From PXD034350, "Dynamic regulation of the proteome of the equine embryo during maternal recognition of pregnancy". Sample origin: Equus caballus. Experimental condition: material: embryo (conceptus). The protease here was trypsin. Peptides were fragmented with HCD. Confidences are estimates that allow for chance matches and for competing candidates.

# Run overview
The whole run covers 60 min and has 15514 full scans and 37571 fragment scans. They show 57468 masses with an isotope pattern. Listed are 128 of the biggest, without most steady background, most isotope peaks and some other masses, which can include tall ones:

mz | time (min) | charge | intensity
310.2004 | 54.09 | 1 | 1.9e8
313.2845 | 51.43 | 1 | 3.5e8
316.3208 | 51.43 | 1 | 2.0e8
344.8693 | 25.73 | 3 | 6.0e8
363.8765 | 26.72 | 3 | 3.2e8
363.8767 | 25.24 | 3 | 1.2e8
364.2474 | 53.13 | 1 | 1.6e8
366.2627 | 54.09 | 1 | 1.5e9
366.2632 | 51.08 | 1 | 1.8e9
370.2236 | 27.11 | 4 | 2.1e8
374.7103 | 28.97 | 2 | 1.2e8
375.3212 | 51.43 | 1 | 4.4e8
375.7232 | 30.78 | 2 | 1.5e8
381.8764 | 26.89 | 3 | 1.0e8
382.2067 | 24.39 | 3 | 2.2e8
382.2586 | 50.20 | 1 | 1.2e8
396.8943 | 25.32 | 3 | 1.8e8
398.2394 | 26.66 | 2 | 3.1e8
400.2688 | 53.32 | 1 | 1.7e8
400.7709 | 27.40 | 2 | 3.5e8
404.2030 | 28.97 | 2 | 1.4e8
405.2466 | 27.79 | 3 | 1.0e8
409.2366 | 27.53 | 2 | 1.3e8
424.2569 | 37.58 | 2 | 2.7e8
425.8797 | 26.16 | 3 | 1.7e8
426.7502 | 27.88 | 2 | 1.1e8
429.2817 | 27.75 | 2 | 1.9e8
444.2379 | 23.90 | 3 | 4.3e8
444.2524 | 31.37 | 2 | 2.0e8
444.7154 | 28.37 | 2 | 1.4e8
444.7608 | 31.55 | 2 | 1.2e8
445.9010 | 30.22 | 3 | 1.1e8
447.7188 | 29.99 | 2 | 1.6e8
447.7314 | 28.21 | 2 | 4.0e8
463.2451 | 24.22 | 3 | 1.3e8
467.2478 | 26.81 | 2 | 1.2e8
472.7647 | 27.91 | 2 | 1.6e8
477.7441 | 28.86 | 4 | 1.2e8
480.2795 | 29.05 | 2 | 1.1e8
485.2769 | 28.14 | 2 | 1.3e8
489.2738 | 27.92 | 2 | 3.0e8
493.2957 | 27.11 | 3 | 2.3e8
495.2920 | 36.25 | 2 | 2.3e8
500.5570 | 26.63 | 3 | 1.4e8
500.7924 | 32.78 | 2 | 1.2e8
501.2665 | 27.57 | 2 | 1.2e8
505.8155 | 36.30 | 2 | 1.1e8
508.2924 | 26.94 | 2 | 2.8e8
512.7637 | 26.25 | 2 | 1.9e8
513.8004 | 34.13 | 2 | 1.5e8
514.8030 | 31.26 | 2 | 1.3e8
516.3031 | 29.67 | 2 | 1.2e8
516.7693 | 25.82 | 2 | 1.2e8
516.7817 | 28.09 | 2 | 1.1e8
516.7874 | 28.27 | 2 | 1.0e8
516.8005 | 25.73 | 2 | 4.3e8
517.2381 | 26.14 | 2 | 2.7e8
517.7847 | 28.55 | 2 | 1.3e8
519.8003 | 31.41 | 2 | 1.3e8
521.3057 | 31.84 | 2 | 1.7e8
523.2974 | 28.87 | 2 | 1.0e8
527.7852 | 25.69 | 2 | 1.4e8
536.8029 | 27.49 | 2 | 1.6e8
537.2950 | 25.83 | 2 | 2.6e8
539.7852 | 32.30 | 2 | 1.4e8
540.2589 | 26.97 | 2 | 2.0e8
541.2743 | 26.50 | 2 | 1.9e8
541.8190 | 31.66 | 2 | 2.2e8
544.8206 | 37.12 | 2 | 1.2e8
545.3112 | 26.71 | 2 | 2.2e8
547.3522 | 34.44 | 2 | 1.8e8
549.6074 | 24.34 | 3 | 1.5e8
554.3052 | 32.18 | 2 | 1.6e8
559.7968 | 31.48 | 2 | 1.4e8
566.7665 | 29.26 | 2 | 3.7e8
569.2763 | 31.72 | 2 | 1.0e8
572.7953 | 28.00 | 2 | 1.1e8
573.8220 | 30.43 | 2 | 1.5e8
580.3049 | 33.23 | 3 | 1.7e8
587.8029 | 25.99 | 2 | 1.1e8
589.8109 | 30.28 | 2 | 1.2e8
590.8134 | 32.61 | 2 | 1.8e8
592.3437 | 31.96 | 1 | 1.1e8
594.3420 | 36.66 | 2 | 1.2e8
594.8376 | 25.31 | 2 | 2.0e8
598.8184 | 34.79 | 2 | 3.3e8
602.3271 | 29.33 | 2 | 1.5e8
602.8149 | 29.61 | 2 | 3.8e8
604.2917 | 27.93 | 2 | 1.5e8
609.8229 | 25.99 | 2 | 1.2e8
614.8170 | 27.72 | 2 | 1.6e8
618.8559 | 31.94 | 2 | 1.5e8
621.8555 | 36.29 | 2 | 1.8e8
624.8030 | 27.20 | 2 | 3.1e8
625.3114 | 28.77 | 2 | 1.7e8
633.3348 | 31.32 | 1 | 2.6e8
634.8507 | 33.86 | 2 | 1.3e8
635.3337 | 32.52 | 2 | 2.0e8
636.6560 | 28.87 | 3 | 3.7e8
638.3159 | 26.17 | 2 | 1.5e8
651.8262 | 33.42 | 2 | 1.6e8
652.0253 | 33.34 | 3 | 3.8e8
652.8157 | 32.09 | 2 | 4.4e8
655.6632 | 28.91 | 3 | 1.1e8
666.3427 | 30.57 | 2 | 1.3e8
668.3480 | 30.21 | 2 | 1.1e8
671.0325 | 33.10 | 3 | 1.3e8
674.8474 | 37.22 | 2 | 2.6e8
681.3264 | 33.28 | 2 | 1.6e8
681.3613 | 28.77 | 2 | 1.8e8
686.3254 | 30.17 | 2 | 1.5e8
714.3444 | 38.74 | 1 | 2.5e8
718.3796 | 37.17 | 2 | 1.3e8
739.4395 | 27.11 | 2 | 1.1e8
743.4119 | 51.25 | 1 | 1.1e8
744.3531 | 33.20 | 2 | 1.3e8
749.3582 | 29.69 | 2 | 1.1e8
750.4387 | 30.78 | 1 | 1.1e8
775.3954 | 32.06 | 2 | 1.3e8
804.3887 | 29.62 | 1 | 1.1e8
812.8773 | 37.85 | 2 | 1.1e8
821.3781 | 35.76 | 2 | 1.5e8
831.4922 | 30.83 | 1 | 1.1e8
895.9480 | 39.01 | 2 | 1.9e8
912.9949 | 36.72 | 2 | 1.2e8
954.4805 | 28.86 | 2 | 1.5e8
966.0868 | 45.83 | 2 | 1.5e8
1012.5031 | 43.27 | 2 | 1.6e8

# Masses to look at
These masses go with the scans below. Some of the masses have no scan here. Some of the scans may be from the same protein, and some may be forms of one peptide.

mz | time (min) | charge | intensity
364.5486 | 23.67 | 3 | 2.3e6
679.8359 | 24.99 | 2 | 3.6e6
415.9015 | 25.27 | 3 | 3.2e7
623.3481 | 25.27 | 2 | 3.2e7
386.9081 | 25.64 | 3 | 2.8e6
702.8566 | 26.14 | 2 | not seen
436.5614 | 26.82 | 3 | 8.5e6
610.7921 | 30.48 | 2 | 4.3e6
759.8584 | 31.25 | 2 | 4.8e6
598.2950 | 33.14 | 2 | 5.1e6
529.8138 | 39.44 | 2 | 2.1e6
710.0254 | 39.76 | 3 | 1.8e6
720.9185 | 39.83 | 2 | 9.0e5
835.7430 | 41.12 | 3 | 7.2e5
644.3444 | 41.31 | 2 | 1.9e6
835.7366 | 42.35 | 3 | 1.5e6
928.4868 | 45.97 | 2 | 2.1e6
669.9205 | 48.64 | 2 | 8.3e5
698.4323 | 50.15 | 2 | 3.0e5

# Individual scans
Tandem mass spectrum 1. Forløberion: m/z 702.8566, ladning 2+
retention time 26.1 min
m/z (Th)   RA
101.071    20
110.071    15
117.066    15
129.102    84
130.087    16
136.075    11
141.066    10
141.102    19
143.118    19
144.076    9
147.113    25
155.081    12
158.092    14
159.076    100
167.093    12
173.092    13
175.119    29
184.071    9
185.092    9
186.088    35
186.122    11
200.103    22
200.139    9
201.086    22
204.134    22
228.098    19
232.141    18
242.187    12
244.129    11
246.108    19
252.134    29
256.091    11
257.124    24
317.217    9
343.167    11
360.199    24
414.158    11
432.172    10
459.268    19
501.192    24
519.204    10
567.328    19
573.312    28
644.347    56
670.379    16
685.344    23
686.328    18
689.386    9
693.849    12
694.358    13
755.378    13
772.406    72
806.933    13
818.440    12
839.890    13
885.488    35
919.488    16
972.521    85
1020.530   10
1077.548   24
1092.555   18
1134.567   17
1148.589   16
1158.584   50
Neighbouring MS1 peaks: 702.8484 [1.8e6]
Matched peaks:
y1: 175.119
y6: 689.386
y7: 818.440
y8: 919.488
y9: 1020.530
y10: 1077.548
y11: 1148.589
b2: 186.088
b3: 257.124
a1: 101.071
a2: 158.092
precursor-H2O++: 693.849
Proposed peptide: (+57.02)-AGAAGTTEATTQLR, probability 0.65
Source protein: Basal cell adhesion molecule (BCAM, A0A9L0SUV9), if the peptide is right

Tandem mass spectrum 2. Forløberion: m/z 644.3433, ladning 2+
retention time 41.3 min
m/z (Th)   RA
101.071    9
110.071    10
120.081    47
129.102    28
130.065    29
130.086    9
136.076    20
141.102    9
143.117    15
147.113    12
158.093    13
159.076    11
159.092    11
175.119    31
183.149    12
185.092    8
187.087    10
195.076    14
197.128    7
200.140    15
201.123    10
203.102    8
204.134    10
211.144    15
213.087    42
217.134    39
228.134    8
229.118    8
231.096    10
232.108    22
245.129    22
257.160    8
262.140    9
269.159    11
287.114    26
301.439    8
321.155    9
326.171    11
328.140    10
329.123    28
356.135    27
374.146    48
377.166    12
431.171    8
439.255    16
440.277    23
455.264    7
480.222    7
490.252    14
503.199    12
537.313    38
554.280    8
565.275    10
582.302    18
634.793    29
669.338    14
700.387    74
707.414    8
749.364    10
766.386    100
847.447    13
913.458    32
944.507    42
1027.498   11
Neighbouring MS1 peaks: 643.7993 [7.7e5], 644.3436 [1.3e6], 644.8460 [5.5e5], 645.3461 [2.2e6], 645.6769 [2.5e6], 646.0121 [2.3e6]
Matched peaks:
y1: 147.113
y2: 262.140
y3: 377.166
y4: 490.252
y6: 700.387
y7: 847.447
y8: 944.507
b2: 231.096
y1-H2O: 129.102
y1-NH3: 130.086
b2-H2O: 213.087
b3-H2O: 326.171
a2: 203.102
internal PIID: 439.255
internal LPFP: 455.264
internal PIIDD: 554.280
imm F: 120.081
Proposed peptide: ETLPFPIIDDK, probability 0.99
Source protein: Peroxiredoxin-6 (PRDX6, F7AXI9)

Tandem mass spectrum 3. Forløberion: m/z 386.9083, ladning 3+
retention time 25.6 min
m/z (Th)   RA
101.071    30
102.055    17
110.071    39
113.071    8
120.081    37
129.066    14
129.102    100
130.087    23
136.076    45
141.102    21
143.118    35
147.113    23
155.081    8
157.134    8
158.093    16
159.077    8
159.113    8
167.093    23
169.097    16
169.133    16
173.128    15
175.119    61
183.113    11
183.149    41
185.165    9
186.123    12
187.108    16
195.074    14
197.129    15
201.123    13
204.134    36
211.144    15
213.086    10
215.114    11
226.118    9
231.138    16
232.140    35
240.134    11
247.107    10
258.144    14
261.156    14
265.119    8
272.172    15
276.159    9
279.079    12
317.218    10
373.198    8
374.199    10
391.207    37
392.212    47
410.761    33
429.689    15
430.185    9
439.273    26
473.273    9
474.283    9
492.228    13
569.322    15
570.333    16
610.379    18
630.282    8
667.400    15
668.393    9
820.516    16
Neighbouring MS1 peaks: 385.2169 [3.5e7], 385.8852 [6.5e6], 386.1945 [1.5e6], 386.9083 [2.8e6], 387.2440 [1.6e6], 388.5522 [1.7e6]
Matched peaks:
y1: 175.119
y4: 610.379
y5: 667.400
y7++: 439.273
b2: 169.097
y1-NH3: 158.093
a2: 141.102
imm H: 110.071
Proposed peptide: APLPLGH(+57.02)IKR, probability 0.40; or (+57.02)-APLPLGHIKR, probability 0.20; or APLPLGHIK(+57.02)R, probability 0.10
The fragments leave the site open.
Source protein: Leukotriene A(4) hydrolase (LTA4H, A0A9L0S6L5), if the peptide is right

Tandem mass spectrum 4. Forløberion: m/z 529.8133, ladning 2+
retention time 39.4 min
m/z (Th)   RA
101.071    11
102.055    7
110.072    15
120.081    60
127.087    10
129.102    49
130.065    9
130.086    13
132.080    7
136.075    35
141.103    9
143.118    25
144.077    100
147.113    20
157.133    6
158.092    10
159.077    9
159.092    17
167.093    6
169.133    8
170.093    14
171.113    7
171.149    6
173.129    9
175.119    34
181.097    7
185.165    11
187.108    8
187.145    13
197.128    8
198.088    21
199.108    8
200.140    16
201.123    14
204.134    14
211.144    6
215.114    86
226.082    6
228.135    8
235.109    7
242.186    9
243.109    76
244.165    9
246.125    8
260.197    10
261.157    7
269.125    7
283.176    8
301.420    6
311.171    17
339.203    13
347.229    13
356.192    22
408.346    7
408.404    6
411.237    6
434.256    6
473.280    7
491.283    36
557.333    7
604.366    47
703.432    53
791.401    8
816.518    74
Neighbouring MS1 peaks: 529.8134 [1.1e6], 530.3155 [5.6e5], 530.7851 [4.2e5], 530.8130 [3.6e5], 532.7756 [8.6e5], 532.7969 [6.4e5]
Matched peaks:
y1: 147.113
y4: 491.283
y5: 604.366
y6: 703.432
y7: 816.518
b2: 243.109
b3: 356.192
y1-H2O: 129.102
y1-NH3: 130.086
b2-NH3: 226.082
a1: 101.071
a2: 215.114
Proposed peptide: QNLVIMGRK, probability 0.90
Source protein: Dihydrofolate reductase (DHFR, F6PUB9)

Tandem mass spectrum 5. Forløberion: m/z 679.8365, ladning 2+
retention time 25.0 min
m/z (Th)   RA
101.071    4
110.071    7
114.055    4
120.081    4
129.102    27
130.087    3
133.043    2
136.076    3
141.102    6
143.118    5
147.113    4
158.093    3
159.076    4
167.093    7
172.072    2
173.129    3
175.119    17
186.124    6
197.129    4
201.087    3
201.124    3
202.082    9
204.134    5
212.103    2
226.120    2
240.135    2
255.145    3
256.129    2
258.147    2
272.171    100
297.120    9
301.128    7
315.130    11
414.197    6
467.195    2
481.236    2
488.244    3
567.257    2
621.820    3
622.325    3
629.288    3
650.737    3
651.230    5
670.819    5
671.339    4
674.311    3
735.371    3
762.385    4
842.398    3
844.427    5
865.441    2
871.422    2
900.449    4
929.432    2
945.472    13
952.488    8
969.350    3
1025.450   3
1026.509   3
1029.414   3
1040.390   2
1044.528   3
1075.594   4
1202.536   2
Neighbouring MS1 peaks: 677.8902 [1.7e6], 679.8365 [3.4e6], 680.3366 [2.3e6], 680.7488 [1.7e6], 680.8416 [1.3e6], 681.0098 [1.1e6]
Matched peaks:
y1: 147.113
y2: 204.134
y8: 844.427
y9: 945.472
b1: 172.072
b3: 414.197
y1-H2O: 129.102
y1-NH3: 130.087
y2-H2O: 186.124
imm H: 110.071
Proposed peptide: (+57.02)-NEITKSSHNSGK, probability 0.40
Source protein: CASP8-associated protein 2 (CASP8AP2, A0A3Q2GVI4), if the peptide is right

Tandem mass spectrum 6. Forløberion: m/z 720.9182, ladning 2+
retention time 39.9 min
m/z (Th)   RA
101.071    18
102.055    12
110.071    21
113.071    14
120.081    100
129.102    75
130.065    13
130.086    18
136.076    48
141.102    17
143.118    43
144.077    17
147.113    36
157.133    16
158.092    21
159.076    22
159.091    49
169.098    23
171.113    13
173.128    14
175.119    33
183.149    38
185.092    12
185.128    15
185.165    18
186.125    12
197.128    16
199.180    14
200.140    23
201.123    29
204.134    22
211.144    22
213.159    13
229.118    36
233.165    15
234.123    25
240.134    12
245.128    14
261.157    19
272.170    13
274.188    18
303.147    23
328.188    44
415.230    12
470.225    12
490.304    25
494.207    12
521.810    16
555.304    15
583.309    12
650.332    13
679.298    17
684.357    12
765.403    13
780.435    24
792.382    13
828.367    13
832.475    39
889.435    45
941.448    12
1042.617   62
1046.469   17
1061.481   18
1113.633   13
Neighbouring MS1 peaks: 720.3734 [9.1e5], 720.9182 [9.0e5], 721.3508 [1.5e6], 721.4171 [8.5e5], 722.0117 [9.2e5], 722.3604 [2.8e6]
Matched peaks:
y1: 147.113
y7: 832.475
y9: 1042.617
y9++: 521.810
b2: 229.118
b3: 328.188
y1-H2O: 129.102
y1-NH3: 130.086
a2: 201.123
Proposed peptide: LDVAPISD(+57.02)ITVIK, probability 0.35
Source protein: Electron transfer flavoprotein subunit alpha (ETFA, A0A5F5PT04), if the peptide is right

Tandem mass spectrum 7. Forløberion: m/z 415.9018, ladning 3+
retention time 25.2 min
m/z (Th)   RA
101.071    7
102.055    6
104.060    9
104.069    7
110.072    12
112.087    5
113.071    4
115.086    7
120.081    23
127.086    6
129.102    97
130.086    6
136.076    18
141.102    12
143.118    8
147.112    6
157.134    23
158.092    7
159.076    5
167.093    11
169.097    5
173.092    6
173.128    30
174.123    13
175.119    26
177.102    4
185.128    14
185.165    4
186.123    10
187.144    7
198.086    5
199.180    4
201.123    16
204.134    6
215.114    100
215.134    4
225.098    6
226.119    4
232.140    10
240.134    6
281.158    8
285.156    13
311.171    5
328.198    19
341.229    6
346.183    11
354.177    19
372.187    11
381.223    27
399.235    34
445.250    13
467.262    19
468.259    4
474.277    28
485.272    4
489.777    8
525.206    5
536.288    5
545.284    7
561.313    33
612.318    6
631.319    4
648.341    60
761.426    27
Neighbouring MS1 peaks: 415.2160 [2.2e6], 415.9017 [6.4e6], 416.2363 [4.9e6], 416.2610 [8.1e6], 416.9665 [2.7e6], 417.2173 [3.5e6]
Matched peaks:
y1: 175.119
y5: 648.341
y6: 761.426
y6++: 381.223
b2: 186.123
b3: 372.187
b4: 485.272
b9++: 536.288
y1-NH3: 158.092
y5-NH3: 631.319
b2-NH3: 169.097
b3-H2O: 354.177
b4-H2O: 467.262
imm R-NH3: 112.087
Proposed peptide: KGE(+57.02)IIVSWTR, probability 0.55; or (+57.02)-KGEIIVSWTR, probability 0.30
The fragments leave the site open.
Source protein: CASP8-associated protein 2 (CASP8AP2, A0A3Q2GVI4)

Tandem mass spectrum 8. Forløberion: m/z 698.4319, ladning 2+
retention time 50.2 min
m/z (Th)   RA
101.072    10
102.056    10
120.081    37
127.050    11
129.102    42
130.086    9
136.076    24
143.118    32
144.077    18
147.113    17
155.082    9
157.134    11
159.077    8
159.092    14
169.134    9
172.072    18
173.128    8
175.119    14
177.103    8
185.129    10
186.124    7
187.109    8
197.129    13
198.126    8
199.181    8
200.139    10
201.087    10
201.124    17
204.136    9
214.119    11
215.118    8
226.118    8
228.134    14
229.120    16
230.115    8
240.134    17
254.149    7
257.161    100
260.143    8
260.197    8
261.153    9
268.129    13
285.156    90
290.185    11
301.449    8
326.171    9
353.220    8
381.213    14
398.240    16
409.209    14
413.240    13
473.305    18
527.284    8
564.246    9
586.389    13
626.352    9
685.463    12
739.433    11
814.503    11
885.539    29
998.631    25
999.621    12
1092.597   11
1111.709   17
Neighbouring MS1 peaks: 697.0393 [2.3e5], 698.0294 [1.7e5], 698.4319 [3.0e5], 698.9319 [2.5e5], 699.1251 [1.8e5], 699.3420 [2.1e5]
Matched peaks:
y1: 147.113
y2: 260.197
y4: 473.305
y5: 586.389
y6: 685.463
y7: 814.503
y8: 885.539
y9: 998.631
y10: 1111.709
b1: 172.072
b2: 285.156
b3: 398.240
y1-H2O: 129.102
y1-NH3: 130.086
b2-NH3: 268.129
b3-NH3: 381.213
a1: 144.077
a2: 257.161
internal LA-CO: 157.134
internal LA: 185.129
internal NV-CO: 186.124
internal IN-CO: 200.139
internal AE: 201.087
internal EV-CO: 201.124
internal NV: 214.119
internal IN: 228.134
internal EV: 229.120
internal LAEV: 413.240
imm E: 102.056
Proposed peptide: (+57.02)-NLLLAEVINVIK, probability 0.75
Source protein: 4-aminobutyrate aminotransferase, mitochondrial (ABAT, A0A5F5PIM6), if the peptide is right

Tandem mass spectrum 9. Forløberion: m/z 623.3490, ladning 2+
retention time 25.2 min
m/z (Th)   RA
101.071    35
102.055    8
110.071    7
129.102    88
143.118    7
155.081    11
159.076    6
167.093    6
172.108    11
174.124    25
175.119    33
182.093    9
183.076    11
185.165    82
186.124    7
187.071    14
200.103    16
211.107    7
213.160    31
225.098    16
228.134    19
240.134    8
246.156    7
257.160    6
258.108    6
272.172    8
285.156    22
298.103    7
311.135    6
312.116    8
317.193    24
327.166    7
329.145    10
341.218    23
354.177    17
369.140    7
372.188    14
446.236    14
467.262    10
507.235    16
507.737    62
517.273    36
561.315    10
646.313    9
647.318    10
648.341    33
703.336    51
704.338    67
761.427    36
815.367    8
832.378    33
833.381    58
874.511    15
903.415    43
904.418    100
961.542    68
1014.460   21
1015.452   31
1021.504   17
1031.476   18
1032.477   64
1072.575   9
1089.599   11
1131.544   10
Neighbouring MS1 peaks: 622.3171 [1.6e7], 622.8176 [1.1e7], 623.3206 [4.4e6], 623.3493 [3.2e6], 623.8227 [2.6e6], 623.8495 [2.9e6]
Matched peaks:
y1: 175.119
y5: 648.341
y6: 761.427
y7: 874.511
b2: 186.124
b3: 372.188
b3-H2O: 354.177
b4-H2O: 467.262
Proposed peptide: KGE(+57.02)IIVSWTR, probability 0.40
Source protein: CASP8-associated protein 2 (CASP8AP2, A0A3Q2GVI4), if the peptide is right

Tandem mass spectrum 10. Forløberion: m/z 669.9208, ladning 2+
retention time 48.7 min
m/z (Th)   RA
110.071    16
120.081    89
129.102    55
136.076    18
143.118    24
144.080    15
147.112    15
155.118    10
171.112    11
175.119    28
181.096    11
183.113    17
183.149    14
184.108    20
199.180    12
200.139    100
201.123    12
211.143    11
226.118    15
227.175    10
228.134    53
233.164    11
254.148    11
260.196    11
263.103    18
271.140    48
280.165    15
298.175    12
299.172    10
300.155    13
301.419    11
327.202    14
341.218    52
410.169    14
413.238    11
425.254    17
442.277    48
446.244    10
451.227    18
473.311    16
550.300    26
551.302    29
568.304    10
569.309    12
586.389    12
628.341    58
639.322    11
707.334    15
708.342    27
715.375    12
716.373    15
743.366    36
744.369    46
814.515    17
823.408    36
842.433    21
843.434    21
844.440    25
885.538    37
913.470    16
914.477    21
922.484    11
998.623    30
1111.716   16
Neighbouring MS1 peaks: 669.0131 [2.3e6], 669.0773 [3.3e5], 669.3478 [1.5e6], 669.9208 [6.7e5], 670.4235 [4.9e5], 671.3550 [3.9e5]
Matched peaks:
y1: 147.112
y2: 260.196
y4: 473.311
y5: 586.389
y7: 814.515
y8: 885.538
y9: 998.623
y10: 1111.716
b2: 228.134
b3: 341.218
y1-H2O: 129.102
a2: 200.139
internal AEV: 300.155
internal VIN: 327.202
internal LAEV: 413.238
Proposed peptide: NLLLAEVINVIK, probability 0.99
Source protein: 4-aminobutyrate aminotransferase, mitochondrial (ABAT, A0A5F5PIM6)

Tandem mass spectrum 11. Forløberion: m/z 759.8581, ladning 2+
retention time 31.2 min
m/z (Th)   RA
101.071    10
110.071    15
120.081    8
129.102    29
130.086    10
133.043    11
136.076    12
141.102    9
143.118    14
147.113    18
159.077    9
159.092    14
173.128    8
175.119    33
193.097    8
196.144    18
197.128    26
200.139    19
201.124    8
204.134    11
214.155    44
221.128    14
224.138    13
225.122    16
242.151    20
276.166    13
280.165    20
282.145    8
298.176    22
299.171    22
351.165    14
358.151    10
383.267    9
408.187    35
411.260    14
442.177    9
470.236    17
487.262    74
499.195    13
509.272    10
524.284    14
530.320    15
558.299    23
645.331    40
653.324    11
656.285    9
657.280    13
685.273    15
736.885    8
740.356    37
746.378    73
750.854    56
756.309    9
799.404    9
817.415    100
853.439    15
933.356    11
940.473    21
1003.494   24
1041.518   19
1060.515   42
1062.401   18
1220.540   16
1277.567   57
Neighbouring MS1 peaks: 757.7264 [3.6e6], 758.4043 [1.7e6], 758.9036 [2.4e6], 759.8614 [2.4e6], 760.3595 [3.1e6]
Matched peaks:
y1: 175.119
y5: 487.262
y6: 558.299
y7: 645.331
y8: 746.378
y9: 817.415
y10: 1003.494
y11: 1060.515
y12: 1220.540
y13: 1277.567
b2: 242.151
b3: 299.171
y5-NH3: 470.236
y9-H2O: 799.404
b2-H2O: 224.138
b2-NH3: 225.122
b3-NH3: 282.145
b4-NH3: 442.177
b5-NH3: 499.195
b6-NH3: 685.273
b7-NH3: 756.309
a1: 101.071
a2: 214.155
precursor-H2O++: 750.854
internal SA: 159.077
imm C(cam): 133.043
imm W: 159.092
Proposed peptide: QLGC(+57.02)GWATSAPGSAR, probability 0.99
Source protein: Scavenger receptor cysteine-rich domain-containing protein DMBT1 (dmbt1, A0A650AB33)

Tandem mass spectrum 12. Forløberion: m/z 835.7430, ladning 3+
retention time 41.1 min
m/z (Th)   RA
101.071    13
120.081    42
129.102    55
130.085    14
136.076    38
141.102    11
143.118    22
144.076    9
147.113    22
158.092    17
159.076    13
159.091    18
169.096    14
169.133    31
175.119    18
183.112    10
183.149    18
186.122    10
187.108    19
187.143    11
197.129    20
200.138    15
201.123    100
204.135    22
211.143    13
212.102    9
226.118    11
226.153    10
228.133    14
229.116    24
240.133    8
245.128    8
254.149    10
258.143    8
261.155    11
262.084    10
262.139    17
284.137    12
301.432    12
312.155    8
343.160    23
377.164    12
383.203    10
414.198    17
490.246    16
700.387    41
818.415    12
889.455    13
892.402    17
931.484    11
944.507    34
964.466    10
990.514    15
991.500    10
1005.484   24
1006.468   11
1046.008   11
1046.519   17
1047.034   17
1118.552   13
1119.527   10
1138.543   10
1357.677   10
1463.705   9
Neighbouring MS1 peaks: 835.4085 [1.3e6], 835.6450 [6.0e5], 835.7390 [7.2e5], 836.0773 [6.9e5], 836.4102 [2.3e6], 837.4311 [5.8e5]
Matched peaks:
y1: 147.113
y2: 262.139
y3: 377.164
y4: 490.246
y6: 700.387
y8: 944.507
y18++: 1046.008
y20++: 1138.543
b2: 229.116
b3: 343.160
b4: 414.198
y1-H2O: 129.102
y1-NH3: 130.085
a2: 201.123
imm F: 120.081
imm Y: 136.076
y18++ iso1: 1046.519
Proposed peptide: DINAYNGDEPKETLPFPIIDDK isolated at M+1, probability 0.85
Source protein: Peroxiredoxin-6 (PRDX6, F7AXI9)

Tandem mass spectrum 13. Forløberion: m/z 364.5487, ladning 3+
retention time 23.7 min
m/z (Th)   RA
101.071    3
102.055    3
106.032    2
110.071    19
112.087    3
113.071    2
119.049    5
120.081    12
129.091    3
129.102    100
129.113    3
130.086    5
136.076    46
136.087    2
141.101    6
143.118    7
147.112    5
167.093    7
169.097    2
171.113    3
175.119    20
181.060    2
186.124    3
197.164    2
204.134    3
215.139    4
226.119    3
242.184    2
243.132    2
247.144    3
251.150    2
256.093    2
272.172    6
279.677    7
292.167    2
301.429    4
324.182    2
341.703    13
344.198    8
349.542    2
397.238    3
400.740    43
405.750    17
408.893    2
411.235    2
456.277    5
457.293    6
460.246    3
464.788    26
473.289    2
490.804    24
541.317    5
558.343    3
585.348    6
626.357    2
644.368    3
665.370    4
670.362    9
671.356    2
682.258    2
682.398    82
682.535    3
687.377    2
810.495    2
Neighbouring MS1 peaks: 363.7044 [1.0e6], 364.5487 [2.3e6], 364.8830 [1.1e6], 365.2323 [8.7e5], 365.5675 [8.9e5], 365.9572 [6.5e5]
Matched peaks:
y1: 175.119
y4: 558.343
y4++: 279.677
y5++: 344.198
y6++: 400.740
y7++: 464.788
b2: 292.167
y4-NH3: 541.317
y5-NH3: 670.362
y7-NH3++: 456.277
imm E: 102.055
imm R-NH3: 112.087
imm R: 129.113
imm Y: 136.076
Proposed peptide: YKIENIRR, probability 0.98
Source protein: Ubiquitin carboxyl-terminal hydrolase (UCHL5, A0A9L0SMI1)

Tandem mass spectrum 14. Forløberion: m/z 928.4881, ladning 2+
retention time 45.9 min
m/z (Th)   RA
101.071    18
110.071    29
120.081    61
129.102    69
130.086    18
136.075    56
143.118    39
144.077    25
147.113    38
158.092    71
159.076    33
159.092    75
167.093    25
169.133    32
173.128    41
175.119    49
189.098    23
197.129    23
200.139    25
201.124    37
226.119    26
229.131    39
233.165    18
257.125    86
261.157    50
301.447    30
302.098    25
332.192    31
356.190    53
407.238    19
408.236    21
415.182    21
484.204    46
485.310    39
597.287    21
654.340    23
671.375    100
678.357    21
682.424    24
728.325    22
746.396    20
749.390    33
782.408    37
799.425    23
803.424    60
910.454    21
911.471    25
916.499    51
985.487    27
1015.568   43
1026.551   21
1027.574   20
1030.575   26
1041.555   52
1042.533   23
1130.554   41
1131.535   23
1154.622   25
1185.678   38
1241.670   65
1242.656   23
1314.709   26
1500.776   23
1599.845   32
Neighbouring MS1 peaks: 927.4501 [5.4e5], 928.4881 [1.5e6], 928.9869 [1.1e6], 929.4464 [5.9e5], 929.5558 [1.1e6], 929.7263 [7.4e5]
Matched peaks:
y1: 147.113
y2: 261.157
y3: 332.192
y6: 671.375
y7: 799.425
y9: 1041.555
y10: 1154.622
y11: 1241.670
b2: 201.124
y1-H2O: 129.102
y1-NH3: 130.086
y6-NH3: 654.340
y7-NH3: 782.408
y8-H2O: 910.454
b5-H2O: 484.204
b6-H2O: 597.287
a2: 173.128
internal DDA: 302.098
internal LDDA: 415.182
imm Q: 101.071
Proposed peptide: SLDDALSLLEQPELANK, probability 0.99
Source protein: Dihydrofolate reductase (DHFR, F6PUB9)

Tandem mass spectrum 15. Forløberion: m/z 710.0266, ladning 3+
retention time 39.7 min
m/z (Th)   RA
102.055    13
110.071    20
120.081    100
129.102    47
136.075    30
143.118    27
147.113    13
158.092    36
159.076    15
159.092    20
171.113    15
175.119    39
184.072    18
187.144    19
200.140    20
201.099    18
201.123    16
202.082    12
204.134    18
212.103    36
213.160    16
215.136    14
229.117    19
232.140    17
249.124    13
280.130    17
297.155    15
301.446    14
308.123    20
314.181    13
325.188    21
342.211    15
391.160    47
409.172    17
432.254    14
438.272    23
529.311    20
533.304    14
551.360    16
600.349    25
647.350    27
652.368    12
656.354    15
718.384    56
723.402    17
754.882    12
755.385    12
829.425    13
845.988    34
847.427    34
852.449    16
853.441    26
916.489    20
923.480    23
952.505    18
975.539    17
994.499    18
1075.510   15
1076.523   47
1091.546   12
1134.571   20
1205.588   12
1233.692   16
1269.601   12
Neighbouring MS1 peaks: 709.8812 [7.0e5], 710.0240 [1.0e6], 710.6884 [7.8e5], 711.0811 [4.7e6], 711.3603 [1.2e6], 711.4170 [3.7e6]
Matched peaks:
y1: 175.119
y2: 232.140
y4: 432.254
y5: 533.304
y6: 647.350
y7: 718.384
y8: 847.427
y9: 994.499
y11: 1205.588
b3: 212.103
b4: 325.188
b5: 438.272
b6: 551.360
b8: 723.402
b9: 852.449
b10: 923.480
b12: 1134.571
y1-NH3: 158.092
y3-NH3: 314.181
y8-H2O: 829.425
internal GL-CO: 143.118
internal GL: 171.113
internal TV: 201.123
internal NFE: 391.160
imm E: 102.055
imm F: 120.081
Proposed peptide: PGGLLLGDEAPNFEANTTVGR, probability 0.99
Source protein: Peroxiredoxin-6 (PRDX6, F7AXI9)

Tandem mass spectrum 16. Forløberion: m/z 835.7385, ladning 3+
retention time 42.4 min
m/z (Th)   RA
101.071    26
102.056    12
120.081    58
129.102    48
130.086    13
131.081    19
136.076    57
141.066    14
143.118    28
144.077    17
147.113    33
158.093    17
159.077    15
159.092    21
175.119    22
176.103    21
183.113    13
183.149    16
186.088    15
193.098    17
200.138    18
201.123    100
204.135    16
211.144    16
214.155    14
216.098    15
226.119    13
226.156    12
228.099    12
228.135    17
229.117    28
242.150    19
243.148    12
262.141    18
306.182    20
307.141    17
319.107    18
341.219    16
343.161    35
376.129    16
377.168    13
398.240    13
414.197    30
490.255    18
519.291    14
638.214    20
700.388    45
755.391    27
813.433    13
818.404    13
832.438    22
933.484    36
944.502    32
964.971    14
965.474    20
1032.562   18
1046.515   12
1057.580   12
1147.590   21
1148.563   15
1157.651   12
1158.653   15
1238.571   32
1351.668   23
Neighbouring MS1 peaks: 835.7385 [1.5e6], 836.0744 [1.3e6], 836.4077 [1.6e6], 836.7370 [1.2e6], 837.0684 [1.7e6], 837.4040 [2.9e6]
Relative to scan 2, the neutral mass is about 1217.52 Da heavier. Shared peaks include scan 2's y1, y2, y3, y4, y6 and y8.
Matched peaks:
y1: 147.113
y2: 262.141
y3: 377.168
y4: 490.255
y6: 700.388
y8: 944.502
y9: 1057.580
y10: 1158.653
y17++: 964.971
y18++: 1046.515
b2: 229.117
b3: 343.161
b4: 414.197
y1-H2O: 129.102
y1-NH3: 130.086
a2: 201.123
imm E: 102.056
imm F: 120.081
imm Y: 136.076
y17++ iso1: 965.474
Proposed peptide: DINAYN(+0.98)GDEPKETLPFPIIDDK, probability 0.90
Source protein: Peroxiredoxin-6 (PRDX6, F7AXI9)

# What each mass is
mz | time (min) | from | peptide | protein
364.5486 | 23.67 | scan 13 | YKIENIRR | UCHL5
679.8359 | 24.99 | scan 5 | (+57.02)-NEITKSSHNSGK (only a guess) | CASP8AP2, if the peptide is right
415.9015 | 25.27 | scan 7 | KGE(+57.02)IIVSWTR (site uncertain) | CASP8AP2
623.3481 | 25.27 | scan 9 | KGE(+57.02)IIVSWTR (only a guess) | CASP8AP2, if the peptide is right
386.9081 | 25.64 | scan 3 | APLPLGH(+57.02)IKR (only a guess) | LTA4H, if the peptide is right
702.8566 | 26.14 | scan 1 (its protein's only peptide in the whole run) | (+57.02)-AGAAGTTEATTQLR (uncertain) | BCAM, if the peptide is right (rests on one peptide)
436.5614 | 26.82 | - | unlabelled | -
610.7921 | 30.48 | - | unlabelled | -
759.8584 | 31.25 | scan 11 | QLGC(+57.02)GWATSAPGSAR | dmbt1
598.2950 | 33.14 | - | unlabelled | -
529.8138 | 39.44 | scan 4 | QNLVIMGRK | DHFR
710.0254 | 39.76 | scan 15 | PGGLLLGDEAPNFEANTTVGR | PRDX6
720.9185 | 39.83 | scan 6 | LDVAPISD(+57.02)ITVIK (only a guess) | ETFA, if the peptide is right
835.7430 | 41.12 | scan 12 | DINAYNGDEPKETLPFPIIDDK isolated at M+1 | PRDX6
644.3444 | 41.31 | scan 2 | ETLPFPIIDDK | PRDX6
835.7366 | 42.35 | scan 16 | DINAYN(+0.98)GDEPKETLPFPIIDDK | PRDX6
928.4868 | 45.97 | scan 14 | SLDDALSLLEQPELANK | DHFR
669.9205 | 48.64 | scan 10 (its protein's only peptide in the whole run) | NLLLAEVINVIK | ABAT (rests on one peptide)
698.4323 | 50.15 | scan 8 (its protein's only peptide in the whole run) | (+57.02)-NLLLAEVINVIK (uncertain) | ABAT, if the peptide is right (rests on one peptide)

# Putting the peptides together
- Scans 2, 12, 15 and 16: 3 peptides of Peroxiredoxin-6 (PRDX6, F7AXI9). These scans cover residues 2-22 and 94-115 of its 233 residues.
- Scans 4 and 14: 2 peptides of Dihydrofolate reductase (DHFR, F6PUB9). These scans cover residues 48-56 and 114-130 of its 208 residues.